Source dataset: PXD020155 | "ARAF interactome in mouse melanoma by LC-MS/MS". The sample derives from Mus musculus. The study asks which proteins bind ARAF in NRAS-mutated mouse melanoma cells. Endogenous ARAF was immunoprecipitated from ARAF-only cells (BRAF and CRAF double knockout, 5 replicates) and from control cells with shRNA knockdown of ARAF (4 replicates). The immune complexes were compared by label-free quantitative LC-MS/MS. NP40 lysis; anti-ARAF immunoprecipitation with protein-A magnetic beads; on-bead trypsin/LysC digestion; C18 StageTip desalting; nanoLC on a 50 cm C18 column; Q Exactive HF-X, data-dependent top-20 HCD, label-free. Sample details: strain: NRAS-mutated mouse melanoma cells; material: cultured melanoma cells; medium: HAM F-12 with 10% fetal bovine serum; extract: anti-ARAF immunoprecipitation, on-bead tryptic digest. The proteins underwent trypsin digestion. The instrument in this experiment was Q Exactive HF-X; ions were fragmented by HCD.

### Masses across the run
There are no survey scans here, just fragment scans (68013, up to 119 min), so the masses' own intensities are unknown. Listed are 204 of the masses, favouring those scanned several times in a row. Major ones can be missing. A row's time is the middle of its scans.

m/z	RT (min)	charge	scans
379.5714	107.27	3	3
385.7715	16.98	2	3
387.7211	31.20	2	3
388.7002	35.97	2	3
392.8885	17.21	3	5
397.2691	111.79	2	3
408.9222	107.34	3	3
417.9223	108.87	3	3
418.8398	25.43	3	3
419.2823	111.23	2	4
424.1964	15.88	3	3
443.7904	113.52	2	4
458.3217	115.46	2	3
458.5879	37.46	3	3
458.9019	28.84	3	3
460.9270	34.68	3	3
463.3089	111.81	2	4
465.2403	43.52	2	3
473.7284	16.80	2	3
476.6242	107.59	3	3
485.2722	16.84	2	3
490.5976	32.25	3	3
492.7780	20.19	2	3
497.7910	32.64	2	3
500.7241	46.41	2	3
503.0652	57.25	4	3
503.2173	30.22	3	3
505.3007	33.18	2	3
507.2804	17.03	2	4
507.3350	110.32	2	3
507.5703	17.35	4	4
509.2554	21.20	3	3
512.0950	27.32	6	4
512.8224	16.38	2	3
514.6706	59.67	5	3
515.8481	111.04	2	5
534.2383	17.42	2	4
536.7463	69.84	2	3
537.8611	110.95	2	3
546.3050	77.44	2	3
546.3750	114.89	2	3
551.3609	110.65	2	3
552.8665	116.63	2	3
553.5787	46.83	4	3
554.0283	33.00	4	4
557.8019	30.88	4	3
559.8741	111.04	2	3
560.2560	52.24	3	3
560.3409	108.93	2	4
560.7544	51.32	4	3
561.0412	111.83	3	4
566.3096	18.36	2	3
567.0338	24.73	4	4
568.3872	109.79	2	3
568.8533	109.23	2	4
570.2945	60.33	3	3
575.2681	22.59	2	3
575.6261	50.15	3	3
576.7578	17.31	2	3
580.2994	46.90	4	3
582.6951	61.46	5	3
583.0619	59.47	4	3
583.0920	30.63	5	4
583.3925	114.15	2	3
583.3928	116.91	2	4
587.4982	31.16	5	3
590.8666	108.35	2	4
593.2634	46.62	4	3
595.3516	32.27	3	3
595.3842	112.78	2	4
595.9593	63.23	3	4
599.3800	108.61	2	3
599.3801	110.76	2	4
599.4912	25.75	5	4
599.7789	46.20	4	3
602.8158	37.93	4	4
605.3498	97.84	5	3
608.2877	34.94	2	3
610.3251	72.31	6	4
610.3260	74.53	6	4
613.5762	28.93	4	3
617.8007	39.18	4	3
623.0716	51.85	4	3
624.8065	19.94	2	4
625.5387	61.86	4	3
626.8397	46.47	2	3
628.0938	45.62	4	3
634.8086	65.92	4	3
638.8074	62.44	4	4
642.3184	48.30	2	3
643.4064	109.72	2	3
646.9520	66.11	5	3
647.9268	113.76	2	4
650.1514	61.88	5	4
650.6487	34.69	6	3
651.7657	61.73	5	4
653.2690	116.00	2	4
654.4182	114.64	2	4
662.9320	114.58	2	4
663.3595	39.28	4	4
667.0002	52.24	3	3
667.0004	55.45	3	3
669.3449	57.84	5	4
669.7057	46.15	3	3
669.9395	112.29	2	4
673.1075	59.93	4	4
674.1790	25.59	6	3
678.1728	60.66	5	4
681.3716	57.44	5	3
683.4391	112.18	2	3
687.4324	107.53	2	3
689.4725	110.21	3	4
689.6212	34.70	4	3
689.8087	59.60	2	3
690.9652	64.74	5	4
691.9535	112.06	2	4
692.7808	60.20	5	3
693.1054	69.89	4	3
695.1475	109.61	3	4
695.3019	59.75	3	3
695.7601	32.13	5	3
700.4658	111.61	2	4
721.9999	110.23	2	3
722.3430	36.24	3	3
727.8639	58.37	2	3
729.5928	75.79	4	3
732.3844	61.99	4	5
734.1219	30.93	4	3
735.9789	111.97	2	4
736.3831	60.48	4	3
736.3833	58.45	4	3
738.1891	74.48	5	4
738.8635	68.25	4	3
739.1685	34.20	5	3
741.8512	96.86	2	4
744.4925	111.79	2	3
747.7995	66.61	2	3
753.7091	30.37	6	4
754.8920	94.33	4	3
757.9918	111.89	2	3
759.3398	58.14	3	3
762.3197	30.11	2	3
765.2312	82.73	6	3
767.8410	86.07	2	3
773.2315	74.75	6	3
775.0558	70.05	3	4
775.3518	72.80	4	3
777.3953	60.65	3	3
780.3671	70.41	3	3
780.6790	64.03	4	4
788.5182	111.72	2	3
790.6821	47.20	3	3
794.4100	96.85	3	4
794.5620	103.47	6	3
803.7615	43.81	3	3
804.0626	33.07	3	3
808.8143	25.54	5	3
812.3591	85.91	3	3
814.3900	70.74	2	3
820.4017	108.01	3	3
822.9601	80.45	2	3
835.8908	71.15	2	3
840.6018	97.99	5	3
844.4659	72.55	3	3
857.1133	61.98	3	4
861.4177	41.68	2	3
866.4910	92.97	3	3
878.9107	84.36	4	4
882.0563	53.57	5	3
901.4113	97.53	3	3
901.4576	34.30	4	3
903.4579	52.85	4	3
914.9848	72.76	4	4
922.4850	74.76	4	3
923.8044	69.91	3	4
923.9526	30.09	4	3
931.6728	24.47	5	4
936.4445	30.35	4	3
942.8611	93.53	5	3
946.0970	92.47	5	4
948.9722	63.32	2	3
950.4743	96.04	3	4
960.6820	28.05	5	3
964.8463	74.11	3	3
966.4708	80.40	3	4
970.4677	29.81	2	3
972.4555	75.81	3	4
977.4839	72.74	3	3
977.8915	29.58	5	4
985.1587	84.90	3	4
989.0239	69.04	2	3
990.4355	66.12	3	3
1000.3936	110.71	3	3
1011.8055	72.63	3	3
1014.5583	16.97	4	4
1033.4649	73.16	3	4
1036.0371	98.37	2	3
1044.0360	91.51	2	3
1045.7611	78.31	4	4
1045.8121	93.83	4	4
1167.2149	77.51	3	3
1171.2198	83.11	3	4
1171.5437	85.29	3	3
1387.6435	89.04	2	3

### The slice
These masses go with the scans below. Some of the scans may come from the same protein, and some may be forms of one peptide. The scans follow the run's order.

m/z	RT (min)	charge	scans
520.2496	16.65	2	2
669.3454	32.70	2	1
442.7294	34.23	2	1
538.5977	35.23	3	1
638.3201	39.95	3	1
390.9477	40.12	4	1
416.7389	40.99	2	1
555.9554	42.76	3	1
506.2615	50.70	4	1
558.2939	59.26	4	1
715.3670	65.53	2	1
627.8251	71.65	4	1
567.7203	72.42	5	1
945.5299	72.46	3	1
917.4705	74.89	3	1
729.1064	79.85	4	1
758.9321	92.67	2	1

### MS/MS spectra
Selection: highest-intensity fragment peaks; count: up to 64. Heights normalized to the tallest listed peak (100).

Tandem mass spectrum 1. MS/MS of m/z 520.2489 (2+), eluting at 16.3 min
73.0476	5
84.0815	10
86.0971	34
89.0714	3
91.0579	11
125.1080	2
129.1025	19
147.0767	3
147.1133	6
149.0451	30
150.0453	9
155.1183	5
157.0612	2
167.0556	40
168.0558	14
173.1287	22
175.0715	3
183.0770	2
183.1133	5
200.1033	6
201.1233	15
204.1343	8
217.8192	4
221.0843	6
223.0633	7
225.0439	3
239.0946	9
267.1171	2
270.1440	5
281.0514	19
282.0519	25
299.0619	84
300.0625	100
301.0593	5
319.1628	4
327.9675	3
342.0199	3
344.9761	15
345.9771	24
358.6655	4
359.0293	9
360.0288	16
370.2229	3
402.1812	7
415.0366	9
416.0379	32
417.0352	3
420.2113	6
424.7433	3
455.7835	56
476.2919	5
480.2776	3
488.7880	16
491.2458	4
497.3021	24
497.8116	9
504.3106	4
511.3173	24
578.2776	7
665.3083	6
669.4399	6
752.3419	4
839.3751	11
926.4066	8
Fragment assignments: 84.0815 immonium K-NH3; 86.0971 immonium L/I; 129.1025 y1-H2O; 147.1133 y1; 173.1287 a2; 183.1133 b2-H2O; 201.1233 b2; 204.1343 y2; 270.1440 b3-H2O; 319.1628 y3; 420.2113 y4; 491.2458 y5; 578.2776 y6; 665.3083 y7; 752.3419 y8; 839.3751 y9; 926.4066 y10
Likeliest peptide: LSSSSSATDGK (99%)
Source protein: PHD finger protein 20-like protein 1 (Phf20l1, Q8CCJ9)

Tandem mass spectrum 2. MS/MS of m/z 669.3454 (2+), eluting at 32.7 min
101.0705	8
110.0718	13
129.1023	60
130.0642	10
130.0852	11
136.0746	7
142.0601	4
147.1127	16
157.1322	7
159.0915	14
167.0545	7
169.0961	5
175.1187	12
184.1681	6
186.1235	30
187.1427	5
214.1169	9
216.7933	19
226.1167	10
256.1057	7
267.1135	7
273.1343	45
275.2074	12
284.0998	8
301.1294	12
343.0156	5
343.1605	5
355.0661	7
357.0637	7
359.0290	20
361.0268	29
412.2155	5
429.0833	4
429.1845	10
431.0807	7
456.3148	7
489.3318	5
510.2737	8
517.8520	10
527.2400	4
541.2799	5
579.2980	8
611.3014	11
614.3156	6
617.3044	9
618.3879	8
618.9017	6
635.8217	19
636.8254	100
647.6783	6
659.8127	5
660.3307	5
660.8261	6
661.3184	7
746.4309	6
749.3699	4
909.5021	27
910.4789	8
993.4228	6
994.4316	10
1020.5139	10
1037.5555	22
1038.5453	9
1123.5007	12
Fragment assignments: 101.0705 immonium Q; 129.1023 y1-H2O; 130.0852 y1-NH3; 136.0746 immonium Y; 147.1127 y1; 159.0915 immonium W; 273.1343 a2; 275.2074 y2; 284.0998 b2-NH3; 301.1294 b2; 429.1845 b3; 489.3318 y4; 510.2737 y8-H2O^2+; 618.3879 y5; 660.3307 prec-H2O^2+; 660.8261 prec-NH3^2+; 746.4309 y6; 909.5021 y7; 1037.5555 y8
Likeliest peptide: NWQYQETIKK (99%)
Source protein: 26S proteasome non-ATPase regulatory subunit 6 (Psmd6, Q99JI4)

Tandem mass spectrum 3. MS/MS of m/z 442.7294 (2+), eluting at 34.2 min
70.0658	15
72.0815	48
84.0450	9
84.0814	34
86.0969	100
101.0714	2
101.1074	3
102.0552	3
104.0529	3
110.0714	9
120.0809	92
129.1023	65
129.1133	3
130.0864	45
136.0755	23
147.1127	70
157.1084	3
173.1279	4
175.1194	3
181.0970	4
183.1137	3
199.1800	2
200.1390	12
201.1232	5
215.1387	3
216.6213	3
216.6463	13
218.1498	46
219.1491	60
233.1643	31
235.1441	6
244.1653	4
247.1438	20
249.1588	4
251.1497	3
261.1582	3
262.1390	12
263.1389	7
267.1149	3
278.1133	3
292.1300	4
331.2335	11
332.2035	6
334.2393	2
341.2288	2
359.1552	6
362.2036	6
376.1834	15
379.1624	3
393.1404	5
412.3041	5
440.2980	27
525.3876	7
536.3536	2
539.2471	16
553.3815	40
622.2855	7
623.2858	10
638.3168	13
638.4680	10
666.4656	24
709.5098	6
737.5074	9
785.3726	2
Fragment assignments: 72.0815 immonium V; 84.0814 immonium K-NH3; 101.1074 immonium K; 120.0809 immonium F; 129.1023 y1-H2O; 130.0864 y1-NH3; 136.0755 immonium Y; 147.1127 y1; 219.1491 a2; 235.1441 VY-CO internal; 247.1438 b2; 262.1390 y2; 263.1389 VY internal; 278.1133 YN internal; 359.1552 y3-NH3; 376.1834 y3; 393.1404 YND internal; 539.2471 y4; 638.3168 y5; 785.3726 y6
Likeliest peptide: VFVYNDK (98%)
Source protein: PHD finger protein 20-like protein 1 (Phf20l1, Q8CCJ9)

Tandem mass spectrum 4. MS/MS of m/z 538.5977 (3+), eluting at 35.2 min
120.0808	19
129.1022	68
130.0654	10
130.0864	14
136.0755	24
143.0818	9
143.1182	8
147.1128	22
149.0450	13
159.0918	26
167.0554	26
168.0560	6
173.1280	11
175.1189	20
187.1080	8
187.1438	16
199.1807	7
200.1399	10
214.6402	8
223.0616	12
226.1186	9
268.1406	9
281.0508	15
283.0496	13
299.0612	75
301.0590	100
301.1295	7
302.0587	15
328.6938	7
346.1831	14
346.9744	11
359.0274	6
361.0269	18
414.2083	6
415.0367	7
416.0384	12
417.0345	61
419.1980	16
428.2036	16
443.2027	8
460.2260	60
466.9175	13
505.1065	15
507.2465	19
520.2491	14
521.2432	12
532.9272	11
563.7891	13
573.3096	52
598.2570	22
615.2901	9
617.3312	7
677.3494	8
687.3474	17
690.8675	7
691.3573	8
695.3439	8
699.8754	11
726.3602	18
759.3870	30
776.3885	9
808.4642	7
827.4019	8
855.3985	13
Fragment assignments: 136.0755 immonium Y; 159.0918 immonium W; 175.1189 y1; 346.1831 y3; 419.1980 b6-H2O^2+; 428.2036 b6^2+; 443.2027 y4-NH3; 460.2260 y4; 521.2432 b7^2+; 532.9272 prec-NH3^3+; 573.3096 y5; 598.2570 b4; 726.3602 b5; 759.3870 y6; 827.4019 a6; 855.3985 b6
Likeliest peptide: YRYDKEWLNNGR (99%)
Source protein: PHD finger protein 20-like protein 1 (Phf20l1, Q8CCJ9)

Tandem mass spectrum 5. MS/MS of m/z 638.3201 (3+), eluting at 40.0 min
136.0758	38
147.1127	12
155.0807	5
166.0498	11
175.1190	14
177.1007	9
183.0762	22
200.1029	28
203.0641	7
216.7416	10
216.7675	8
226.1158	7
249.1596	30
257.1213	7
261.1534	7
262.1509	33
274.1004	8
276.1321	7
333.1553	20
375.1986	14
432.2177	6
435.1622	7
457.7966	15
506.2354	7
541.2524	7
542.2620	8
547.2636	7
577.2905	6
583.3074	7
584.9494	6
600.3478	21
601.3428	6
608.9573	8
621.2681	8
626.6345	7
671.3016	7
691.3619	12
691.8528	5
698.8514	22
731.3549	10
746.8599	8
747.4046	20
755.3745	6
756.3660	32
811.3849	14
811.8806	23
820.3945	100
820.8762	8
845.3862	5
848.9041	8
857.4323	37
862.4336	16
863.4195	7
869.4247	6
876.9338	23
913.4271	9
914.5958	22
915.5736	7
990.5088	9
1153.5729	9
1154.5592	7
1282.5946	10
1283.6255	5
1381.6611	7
Fragment assignments: 136.0758 immonium Y; 147.1127 y1; 183.0762 b2-NH3; 200.1029 b2; 257.1213 b3; 261.1534 y2; 333.1553 QGF internal; 375.1986 y3; 600.3478 y5; 691.3619 y11^2+; 747.4046 y6; 755.3745 y12^2+; 820.3945 y13-NH3^2+; 848.9041 y14-NH3^2+; 857.4323 y14^2+; 862.4336 y7
Likeliest peptide: AQGFQVEYKDFPKNNK (90%)
Source protein: Double-stranded RNA-binding protein Staufen homolog 1 (Stau1, Q9Z108)

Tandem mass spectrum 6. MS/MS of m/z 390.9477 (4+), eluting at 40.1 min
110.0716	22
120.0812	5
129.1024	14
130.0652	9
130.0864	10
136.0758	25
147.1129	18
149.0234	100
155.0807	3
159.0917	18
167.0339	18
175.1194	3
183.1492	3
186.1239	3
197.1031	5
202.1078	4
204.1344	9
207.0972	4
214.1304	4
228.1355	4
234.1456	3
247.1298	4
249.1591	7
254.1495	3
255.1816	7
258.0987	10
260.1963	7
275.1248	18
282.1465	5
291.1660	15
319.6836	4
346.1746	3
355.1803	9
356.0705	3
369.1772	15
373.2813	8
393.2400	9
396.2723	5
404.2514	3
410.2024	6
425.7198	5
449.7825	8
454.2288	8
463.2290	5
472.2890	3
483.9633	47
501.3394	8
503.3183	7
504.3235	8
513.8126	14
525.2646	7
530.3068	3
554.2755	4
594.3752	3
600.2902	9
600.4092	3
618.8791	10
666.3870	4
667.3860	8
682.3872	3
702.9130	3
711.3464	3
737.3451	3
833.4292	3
Fragment assignments: 110.0716 immonium H; 129.1024 y1-H2O; 130.0864 y1-NH3; 136.0758 immonium Y; 147.1129 y1; 159.0917 immonium W; 186.1239 y2-H2O; 204.1344 y2; 247.1298 a2; 275.1248 b2; 291.1660 y3; 346.1746 b8^3+; 369.1772 b6^2+; 425.7198 b7^2+; 454.2288 y4; 463.2290 HPDL internal; 525.2646 y5; 554.2755 b9^2+; 600.2902 b5; 711.3464 y6; 737.3451 b6
Likeliest peptide: HHPDLHLWAYSGK (99%)
Source protein: PHD finger protein 20-like protein 1 (Phf20l1, Q8CCJ9)

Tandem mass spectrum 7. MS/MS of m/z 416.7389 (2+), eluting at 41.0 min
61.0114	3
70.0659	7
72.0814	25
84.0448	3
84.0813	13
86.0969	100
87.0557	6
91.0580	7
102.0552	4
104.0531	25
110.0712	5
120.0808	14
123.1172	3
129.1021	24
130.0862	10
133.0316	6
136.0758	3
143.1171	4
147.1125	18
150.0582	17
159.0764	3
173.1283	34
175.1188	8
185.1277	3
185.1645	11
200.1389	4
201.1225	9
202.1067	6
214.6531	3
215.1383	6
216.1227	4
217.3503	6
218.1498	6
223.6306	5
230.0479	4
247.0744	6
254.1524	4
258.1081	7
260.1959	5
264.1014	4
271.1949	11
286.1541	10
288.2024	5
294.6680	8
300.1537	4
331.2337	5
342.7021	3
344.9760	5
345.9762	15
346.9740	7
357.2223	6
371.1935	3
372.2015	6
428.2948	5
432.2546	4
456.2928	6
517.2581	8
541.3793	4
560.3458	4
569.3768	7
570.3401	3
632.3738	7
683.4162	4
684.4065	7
Fragment assignments: 72.0814 immonium V; 86.0969 immonium L/I; 87.0557 immonium N; 104.0531 immonium M; 150.0582 y1; 173.1283 a2; 201.1225 b2; 247.0744 y2-NH3; 264.1014 y2; 357.2223 b3; 428.2948 a4; 456.2928 b4; 541.3793 a5; 569.3768 b5; 683.4162 b6
Likeliest peptide: LSRVINM (95%)
Source protein: 26S proteasome non-ATPase regulatory subunit 6 (Psmd6, Q99JI4)

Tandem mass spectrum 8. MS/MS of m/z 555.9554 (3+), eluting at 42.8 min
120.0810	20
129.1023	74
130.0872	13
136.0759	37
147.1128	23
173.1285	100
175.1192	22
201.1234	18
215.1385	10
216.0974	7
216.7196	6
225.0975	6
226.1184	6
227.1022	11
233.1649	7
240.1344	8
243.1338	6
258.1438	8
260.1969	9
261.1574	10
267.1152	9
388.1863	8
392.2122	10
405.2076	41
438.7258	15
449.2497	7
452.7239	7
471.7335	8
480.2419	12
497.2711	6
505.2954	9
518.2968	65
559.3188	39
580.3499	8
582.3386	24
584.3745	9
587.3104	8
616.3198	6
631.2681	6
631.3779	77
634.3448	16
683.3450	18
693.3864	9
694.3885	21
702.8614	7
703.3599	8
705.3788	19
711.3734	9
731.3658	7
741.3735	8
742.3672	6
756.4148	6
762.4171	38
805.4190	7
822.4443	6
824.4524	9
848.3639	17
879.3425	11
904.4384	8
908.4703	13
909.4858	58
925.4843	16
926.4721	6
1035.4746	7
Fragment assignments: 136.0759 immonium Y; 175.1192 y1; 240.1344 b2-H2O; 258.1438 b2; 388.1863 y3-NH3; 405.2076 y3; 452.7239 b7^2+; 497.2711 b4-H2O; 518.2968 y4; 631.3779 y5; 741.3735 b6; 762.4171 y6; 904.4384 b7; 908.4703 y7-NH3; 925.4843 y7; 1035.4746 b8
Likeliest peptide: KEKEPEYMLLTER (99%)
Source protein: Double-stranded RNA-binding protein Staufen homolog 1 (Stau1, Q9Z108)

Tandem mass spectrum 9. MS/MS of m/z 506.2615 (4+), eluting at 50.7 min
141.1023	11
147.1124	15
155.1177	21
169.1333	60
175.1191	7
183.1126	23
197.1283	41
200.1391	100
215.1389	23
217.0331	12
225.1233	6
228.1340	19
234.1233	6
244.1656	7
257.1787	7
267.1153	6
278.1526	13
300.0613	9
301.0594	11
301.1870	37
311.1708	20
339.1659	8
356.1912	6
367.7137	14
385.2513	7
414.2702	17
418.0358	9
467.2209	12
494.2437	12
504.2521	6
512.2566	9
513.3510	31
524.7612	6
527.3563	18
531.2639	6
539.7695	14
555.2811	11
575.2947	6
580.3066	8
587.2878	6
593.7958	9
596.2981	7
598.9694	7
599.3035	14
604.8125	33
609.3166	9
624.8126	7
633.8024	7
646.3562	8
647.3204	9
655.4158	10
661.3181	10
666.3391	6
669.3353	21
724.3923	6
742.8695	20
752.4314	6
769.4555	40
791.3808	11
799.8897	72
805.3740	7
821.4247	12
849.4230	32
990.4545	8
Fragment assignments: 147.1124 y1; 200.1391 a2; 228.1340 b2; 278.1526 y2; 311.1708 PVN internal; 339.1659 SGPP internal; 555.2811 y10^2+; 596.2981 y11-NH3^2+; 598.9694 y16^3+; 599.3035 y16^3+ M+1; 604.8125 y11^2+; 609.3166 y5; 666.3391 y6; 669.3353 y12^2+; 742.8695 y13^2+; 791.3808 y14-NH3^2+; 799.8897 y14^2+; 849.4230 y15^2+
Likeliest peptide: NLPVNFEVARESGPPHMK (99%)
Source protein: Double-stranded RNA-binding protein Staufen homolog 1 (Stau1, Q9Z108)

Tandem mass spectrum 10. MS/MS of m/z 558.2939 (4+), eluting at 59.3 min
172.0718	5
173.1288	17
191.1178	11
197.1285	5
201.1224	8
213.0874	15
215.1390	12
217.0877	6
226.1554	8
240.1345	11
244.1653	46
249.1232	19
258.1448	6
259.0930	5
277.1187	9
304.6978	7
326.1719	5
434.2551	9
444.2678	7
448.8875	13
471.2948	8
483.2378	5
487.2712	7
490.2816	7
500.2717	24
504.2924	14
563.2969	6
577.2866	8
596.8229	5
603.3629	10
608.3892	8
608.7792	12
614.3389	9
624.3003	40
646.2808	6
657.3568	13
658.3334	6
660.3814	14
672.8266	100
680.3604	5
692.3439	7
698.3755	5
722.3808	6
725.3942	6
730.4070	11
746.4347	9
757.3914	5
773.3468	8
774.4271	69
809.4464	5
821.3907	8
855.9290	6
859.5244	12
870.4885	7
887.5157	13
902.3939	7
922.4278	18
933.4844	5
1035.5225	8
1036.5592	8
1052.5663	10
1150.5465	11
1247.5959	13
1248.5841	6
Fragment assignments: 226.1554 y2-H2O; 240.1345 b2-H2O; 244.1653 y2; 258.1448 b2; 490.2816 y9^2+; 500.2717 b4; 614.3389 y11^2+; 680.3604 b6-H2O; 698.3755 b6; 722.3808 y13^2+; 809.4464 y7
Likeliest peptide: KEELPTSSETFGLHIDTVPK at M+2 (90%)
Source protein: PHD finger protein 20-like protein 1 (Phf20l1, Q8CCJ9)

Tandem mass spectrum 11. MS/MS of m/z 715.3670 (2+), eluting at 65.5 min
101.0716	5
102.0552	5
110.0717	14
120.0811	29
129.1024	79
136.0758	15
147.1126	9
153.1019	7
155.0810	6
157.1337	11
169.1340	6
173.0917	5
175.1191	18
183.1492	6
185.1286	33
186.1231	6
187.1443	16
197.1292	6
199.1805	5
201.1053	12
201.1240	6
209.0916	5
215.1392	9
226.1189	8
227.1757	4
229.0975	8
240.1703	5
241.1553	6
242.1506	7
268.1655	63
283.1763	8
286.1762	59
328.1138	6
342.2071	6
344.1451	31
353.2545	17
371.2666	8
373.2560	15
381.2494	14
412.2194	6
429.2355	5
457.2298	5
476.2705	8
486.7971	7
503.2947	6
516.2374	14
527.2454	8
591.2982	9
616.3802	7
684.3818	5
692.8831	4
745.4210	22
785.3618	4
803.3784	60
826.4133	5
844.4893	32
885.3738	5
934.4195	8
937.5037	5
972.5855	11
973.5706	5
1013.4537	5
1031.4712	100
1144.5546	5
Fragment assignments: 102.0552 immonium E; 129.1024 y1-H2O; 147.1126 y1; 155.0810 AT-H2O internal; 157.1337 a2; 173.0917 AT internal; 185.1286 b2; 187.1443 TL-CO internal; 197.1292 TL-H2O internal; 201.1240 SL internal; 215.1392 TL internal; 268.1655 b3-H2O; 286.1762 b3; 328.1138 PDD internal; 381.2494 b4-H2O; 476.2705 y4; 516.2374 y9^2+; 591.2982 y5; 785.3618 y7-H2O; 803.3784 y7; 934.4195 y8; 1013.4537 y9-H2O; 1031.4712 y9; 1144.5546 y10
Likeliest peptide: LATLPMPDDSLEK (99%)
Source protein: PHD finger protein 20-like protein 1 (Phf20l1, Q8CCJ9)

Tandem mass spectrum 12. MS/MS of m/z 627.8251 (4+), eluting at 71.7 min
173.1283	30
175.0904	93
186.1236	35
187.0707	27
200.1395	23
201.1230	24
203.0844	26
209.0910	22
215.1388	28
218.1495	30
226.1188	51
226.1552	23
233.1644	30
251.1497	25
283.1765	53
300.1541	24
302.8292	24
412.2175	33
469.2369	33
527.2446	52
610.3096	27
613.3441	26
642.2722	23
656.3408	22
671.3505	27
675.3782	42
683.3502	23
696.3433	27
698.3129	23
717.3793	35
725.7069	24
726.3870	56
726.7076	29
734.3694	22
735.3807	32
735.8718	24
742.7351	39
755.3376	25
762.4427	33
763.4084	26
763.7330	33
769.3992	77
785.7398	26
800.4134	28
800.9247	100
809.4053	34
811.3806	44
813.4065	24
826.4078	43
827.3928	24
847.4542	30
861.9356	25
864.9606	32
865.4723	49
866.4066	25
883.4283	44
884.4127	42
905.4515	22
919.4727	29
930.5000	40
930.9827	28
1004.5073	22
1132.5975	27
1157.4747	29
Fragment assignments: 175.0904 a2; 203.0844 b2; 226.1188 y4-H2O^2+; 300.1541 EGI internal; 469.2369 y4; 726.3870 y19^3+; 769.3992 y20^3+; 800.9247 y14^2+; 864.9606 y15^2+; 905.4515 y8; 930.5000 y16^2+
Likeliest peptide: AMEGIFMKPSELLRAEVHHAEL (65%)
Source protein: Stromal cell-derived factor 2 (Sdf2, Q9DCT5), if the peptide is right

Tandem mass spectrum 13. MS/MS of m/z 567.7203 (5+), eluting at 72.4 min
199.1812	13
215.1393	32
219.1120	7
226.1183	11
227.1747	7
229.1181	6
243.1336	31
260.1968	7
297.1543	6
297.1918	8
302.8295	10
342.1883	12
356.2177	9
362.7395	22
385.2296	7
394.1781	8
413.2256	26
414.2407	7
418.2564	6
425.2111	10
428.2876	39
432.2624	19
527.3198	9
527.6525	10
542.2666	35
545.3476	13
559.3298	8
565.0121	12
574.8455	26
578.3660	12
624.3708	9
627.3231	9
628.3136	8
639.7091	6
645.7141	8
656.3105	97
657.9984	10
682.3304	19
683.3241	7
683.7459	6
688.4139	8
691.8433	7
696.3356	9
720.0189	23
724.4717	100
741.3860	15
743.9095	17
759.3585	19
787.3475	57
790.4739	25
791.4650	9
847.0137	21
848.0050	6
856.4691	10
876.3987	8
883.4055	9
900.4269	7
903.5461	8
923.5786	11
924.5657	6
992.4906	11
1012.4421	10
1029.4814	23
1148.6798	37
Fragment assignments: 199.1812 IL-CO internal; 215.1393 LE-CO internal; 226.1183 PQ internal; 227.1747 IL internal; 243.1336 LE internal; 260.1968 y2; 297.1543 PQA internal; 297.1918 PAK internal; 342.1883 b3; 356.2177 LEI internal; 362.7395 y7^2+; 385.2296 a4; 394.1781 b7^2+; 413.2256 b4; 418.2564 y8-NH3^2+; 425.2111 PQAQ internal; 428.2876 y4; 432.2624 GFKV internal; 527.3198 y15^3+; 527.6525 y15^3+ M+1; 542.2666 b5; 565.0121 y16^3+; 574.8455 y11^2+; 578.3660 PAKPAL internal; 624.3708 y12^2+; 628.3136 a6; 645.7141 y18^3+; 656.3105 b6; 688.4139 y13^2+; 724.4717 y7; 759.3585 a7; 787.3475 b7; 790.4739 y15^2+; 847.0137 y16^2+; 883.4055 b8-NH3; 900.4269 b8; 903.5461 y17^2+; 923.5786 y9; 1012.4421 b9-NH3; 1029.4814 b9; 1148.6798 y11
Likeliest peptide: RNAAENMLEILGFKVPQAQPAKPALK (99%)
Source protein: Double-stranded RNA-binding protein Staufen homolog 1 (Stau1, Q9Z108)

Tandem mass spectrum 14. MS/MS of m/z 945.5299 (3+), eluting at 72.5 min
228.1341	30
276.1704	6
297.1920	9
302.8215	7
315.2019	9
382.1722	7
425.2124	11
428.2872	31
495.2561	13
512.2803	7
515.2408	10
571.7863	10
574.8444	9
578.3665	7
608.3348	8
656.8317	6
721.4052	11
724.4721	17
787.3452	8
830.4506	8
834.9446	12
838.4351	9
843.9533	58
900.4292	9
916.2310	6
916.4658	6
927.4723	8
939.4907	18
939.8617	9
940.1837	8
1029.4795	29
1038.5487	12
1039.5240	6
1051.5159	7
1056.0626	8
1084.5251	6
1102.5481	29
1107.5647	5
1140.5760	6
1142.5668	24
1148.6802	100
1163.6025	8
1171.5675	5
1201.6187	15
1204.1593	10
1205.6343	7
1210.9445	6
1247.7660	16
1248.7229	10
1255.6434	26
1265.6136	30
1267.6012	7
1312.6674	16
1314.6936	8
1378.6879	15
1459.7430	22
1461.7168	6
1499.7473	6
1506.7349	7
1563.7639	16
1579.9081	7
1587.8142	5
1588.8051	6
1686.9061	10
The same neutral mass as scan 13, in a different charge state and at about the same time. The peaks in common include that scan's b7, b8, b9, y4, y7, y11 and y11^2+.
Fragment assignments: 276.1704 FK internal; 297.1920 PAK internal; 425.2124 PQAQ internal; 428.2872 y4; 515.2408 b9^2+; 571.7863 b10^2+; 574.8444 y11^2+; 578.3665 PAKPAL internal; 656.8317 b12^2+; 724.4721 y7; 787.3452 b7; 834.9446 b15-H2O^2+; 843.9533 b15^2+; 900.4292 b8; 939.8617 prec-NH3^3+; 1029.4795 b9; 1056.0626 b19^2+; 1142.5668 b10; 1148.6802 y11; 1204.1593 b22^2+; 1247.7660 y12; 1255.6434 b11; 1312.6674 b12; 1459.7430 b13; 1579.9081 y15; 1587.8142 b14; 1588.8051 b14 M+1; 1686.9061 b15
Likeliest peptide: RNAAENMLEILGFKVPQAQPAKPALK (90%)
Source protein: Double-stranded RNA-binding protein Staufen homolog 1 (Stau1, Q9Z108)

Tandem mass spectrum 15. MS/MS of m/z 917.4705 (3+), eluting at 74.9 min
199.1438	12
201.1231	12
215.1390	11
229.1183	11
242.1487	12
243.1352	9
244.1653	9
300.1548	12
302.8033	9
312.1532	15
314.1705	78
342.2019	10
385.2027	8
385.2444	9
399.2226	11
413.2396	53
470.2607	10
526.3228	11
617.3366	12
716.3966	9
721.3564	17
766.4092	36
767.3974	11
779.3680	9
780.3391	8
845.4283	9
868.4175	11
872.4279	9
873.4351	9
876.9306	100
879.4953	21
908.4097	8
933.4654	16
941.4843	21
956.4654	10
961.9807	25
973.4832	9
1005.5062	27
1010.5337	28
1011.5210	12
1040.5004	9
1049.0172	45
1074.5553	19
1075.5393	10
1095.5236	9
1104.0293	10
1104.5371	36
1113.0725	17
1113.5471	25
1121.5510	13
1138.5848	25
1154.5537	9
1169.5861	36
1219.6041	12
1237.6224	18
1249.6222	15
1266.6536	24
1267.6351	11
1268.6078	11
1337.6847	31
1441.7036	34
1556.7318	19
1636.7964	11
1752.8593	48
Fragment assignments: 201.1231 EV-CO internal; 215.1390 IE-CO internal; 229.1183 EV internal; 242.1487 LQ internal; 243.1352 IE internal; 312.1532 PVD internal; 314.1705 b3; 342.2019 IEV internal; 385.2444 a4; 413.2396 b4; 470.2607 EVLQ internal; 526.3228 b5; 617.3366 y5; 721.3564 y12^2+; 868.4175 y15-NH3^2+; 876.9306 y15^2+; 933.4654 y16^2+; 961.9807 y17^2+; 1005.5062 y18^2+; 1040.5004 y19-NH3^2+; 1049.0172 y19^2+; 1074.5553 y9; 1104.0293 y20-H2O^2+; 1104.5371 y20-NH3^2+; 1169.5861 y21^2+; 1219.6041 y10-H2O; 1237.6224 y10; 1441.7036 y12; 1556.7318 y13; 1752.8593 y15
Likeliest peptide: AIEVLQSSGLPVDGFYTQEVRQEGK (99%)
Source protein: Cancer-related nucleoside-triphosphatase homolog (Ntpcr, Q9CQA9)
Looks chimeric with: VVGELAQQMIGYNLATK, 2+, precursor 917.99. Ions: 199.1438 b2; 766.4092 y7; 879.4953 y8; 1010.5337 y9; 1138.5848 y10; 1266.6536 y11; 1337.6847 y12

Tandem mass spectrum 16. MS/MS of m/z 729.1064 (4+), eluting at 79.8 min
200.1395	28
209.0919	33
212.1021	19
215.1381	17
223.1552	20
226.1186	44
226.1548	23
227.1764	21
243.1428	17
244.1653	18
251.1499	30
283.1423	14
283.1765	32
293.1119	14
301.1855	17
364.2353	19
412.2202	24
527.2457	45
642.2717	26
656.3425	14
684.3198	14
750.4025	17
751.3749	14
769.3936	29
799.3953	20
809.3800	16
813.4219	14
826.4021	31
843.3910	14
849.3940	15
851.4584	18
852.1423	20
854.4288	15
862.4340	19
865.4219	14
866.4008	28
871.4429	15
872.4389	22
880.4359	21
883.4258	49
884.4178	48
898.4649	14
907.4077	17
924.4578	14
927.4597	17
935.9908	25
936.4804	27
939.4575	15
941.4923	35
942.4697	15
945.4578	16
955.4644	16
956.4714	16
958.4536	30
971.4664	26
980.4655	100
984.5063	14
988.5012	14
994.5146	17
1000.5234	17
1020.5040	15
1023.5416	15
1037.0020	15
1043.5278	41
Fragment assignments: none
Likeliest peptide: no confident match

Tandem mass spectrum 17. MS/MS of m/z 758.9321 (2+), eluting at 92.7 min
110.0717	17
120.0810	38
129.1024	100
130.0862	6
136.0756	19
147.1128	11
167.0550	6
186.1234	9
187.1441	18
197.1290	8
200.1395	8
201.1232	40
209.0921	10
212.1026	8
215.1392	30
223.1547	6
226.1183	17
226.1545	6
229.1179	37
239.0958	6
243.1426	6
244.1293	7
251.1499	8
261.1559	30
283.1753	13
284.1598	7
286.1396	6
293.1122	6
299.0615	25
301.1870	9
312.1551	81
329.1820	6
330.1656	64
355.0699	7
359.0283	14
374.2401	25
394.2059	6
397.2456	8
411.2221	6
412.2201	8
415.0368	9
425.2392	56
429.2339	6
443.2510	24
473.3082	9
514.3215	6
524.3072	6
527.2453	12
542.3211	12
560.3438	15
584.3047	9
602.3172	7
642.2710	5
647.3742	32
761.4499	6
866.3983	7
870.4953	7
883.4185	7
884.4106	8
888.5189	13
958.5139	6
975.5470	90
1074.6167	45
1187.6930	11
Fragment assignments: 129.1024 y1-H2O; 130.0862 y1-NH3; 147.1128 y1; 187.1441 LT-CO internal; 197.1290 LT-H2O internal; 201.1232 a2; 215.1392 LT internal; 229.1179 b2; 244.1293 y2-NH3; 261.1559 y2; 312.1551 b3-H2O; 329.1820 SQL internal; 330.1656 b3; 374.2401 y3; 425.2392 b4-H2O; 443.2510 b4; 473.3082 y4; 514.3215 a5; 524.3072 b5-H2O; 542.3211 b5; 560.3438 y5; 647.3742 y6; 870.4953 b8; 888.5189 y8; 958.5139 y9-NH3; 975.5470 y9; 1074.6167 y10; 1187.6930 y11
Likeliest peptide: DLTLVSQLSSVINK (99%)
Source protein: PHD finger protein 20-like protein 1 (Phf20l1, Q8CCJ9)

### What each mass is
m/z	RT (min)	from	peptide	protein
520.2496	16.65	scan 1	LSSSSSATDGK	Phf20l1
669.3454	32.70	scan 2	NWQYQETIKK	Psmd6
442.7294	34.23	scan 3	VFVYNDK	Phf20l1
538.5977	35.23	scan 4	YRYDKEWLNNGR	Phf20l1
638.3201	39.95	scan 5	AQGFQVEYKDFPKNNK	Stau1
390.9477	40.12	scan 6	HHPDLHLWAYSGK	Phf20l1
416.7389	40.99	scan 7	LSRVINM	Psmd6
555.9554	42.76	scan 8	KEKEPEYMLLTER	Stau1
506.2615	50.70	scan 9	NLPVNFEVARESGPPHMK	Stau1
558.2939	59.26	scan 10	KEELPTSSETFGLHIDTVPK at M+2	Phf20l1
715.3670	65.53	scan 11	LATLPMPDDSLEK	Phf20l1
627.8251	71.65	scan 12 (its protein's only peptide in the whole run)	AMEGIFMKPSELLRAEVHHAEL (uncertain)	Sdf2, if the peptide is right (rests on one peptide)
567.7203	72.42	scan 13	RNAAENMLEILGFKVPQAQPAKPALK	Stau1
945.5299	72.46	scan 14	RNAAENMLEILGFKVPQAQPAKPALK	Stau1
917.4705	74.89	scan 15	AIEVLQSSGLPVDGFYTQEVRQEGK	Ntpcr
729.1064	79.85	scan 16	unknown	-
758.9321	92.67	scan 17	DLTLVSQLSSVINK	Phf20l1

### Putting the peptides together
- Scans 1, 3, 4, 6, 10, 11 and 17: 7 peptides of PHD finger protein 20-like protein 1 (Phf20l1, Q8CCJ9). These scans cover residues 230-249, 379-392, 417-440, 738-749, 799-811 and 920-926 of its 1013 residues.
- Scans 2 and 7: 2 peptides of 26S proteasome non-ATPase regulatory subunit 6 (Psmd6, Q99JI4). These scans cover residues 363-372 and 383-389 of its 389 residues.
- Scans 5, 8, 9, 13 and 14: 4 peptides of Double-stranded RNA-binding protein Staufen homolog 1 (Stau1, Q9Z108). These scans cover residues 109-126, 209-221, 252-277 and 409-424 of its 487 residues.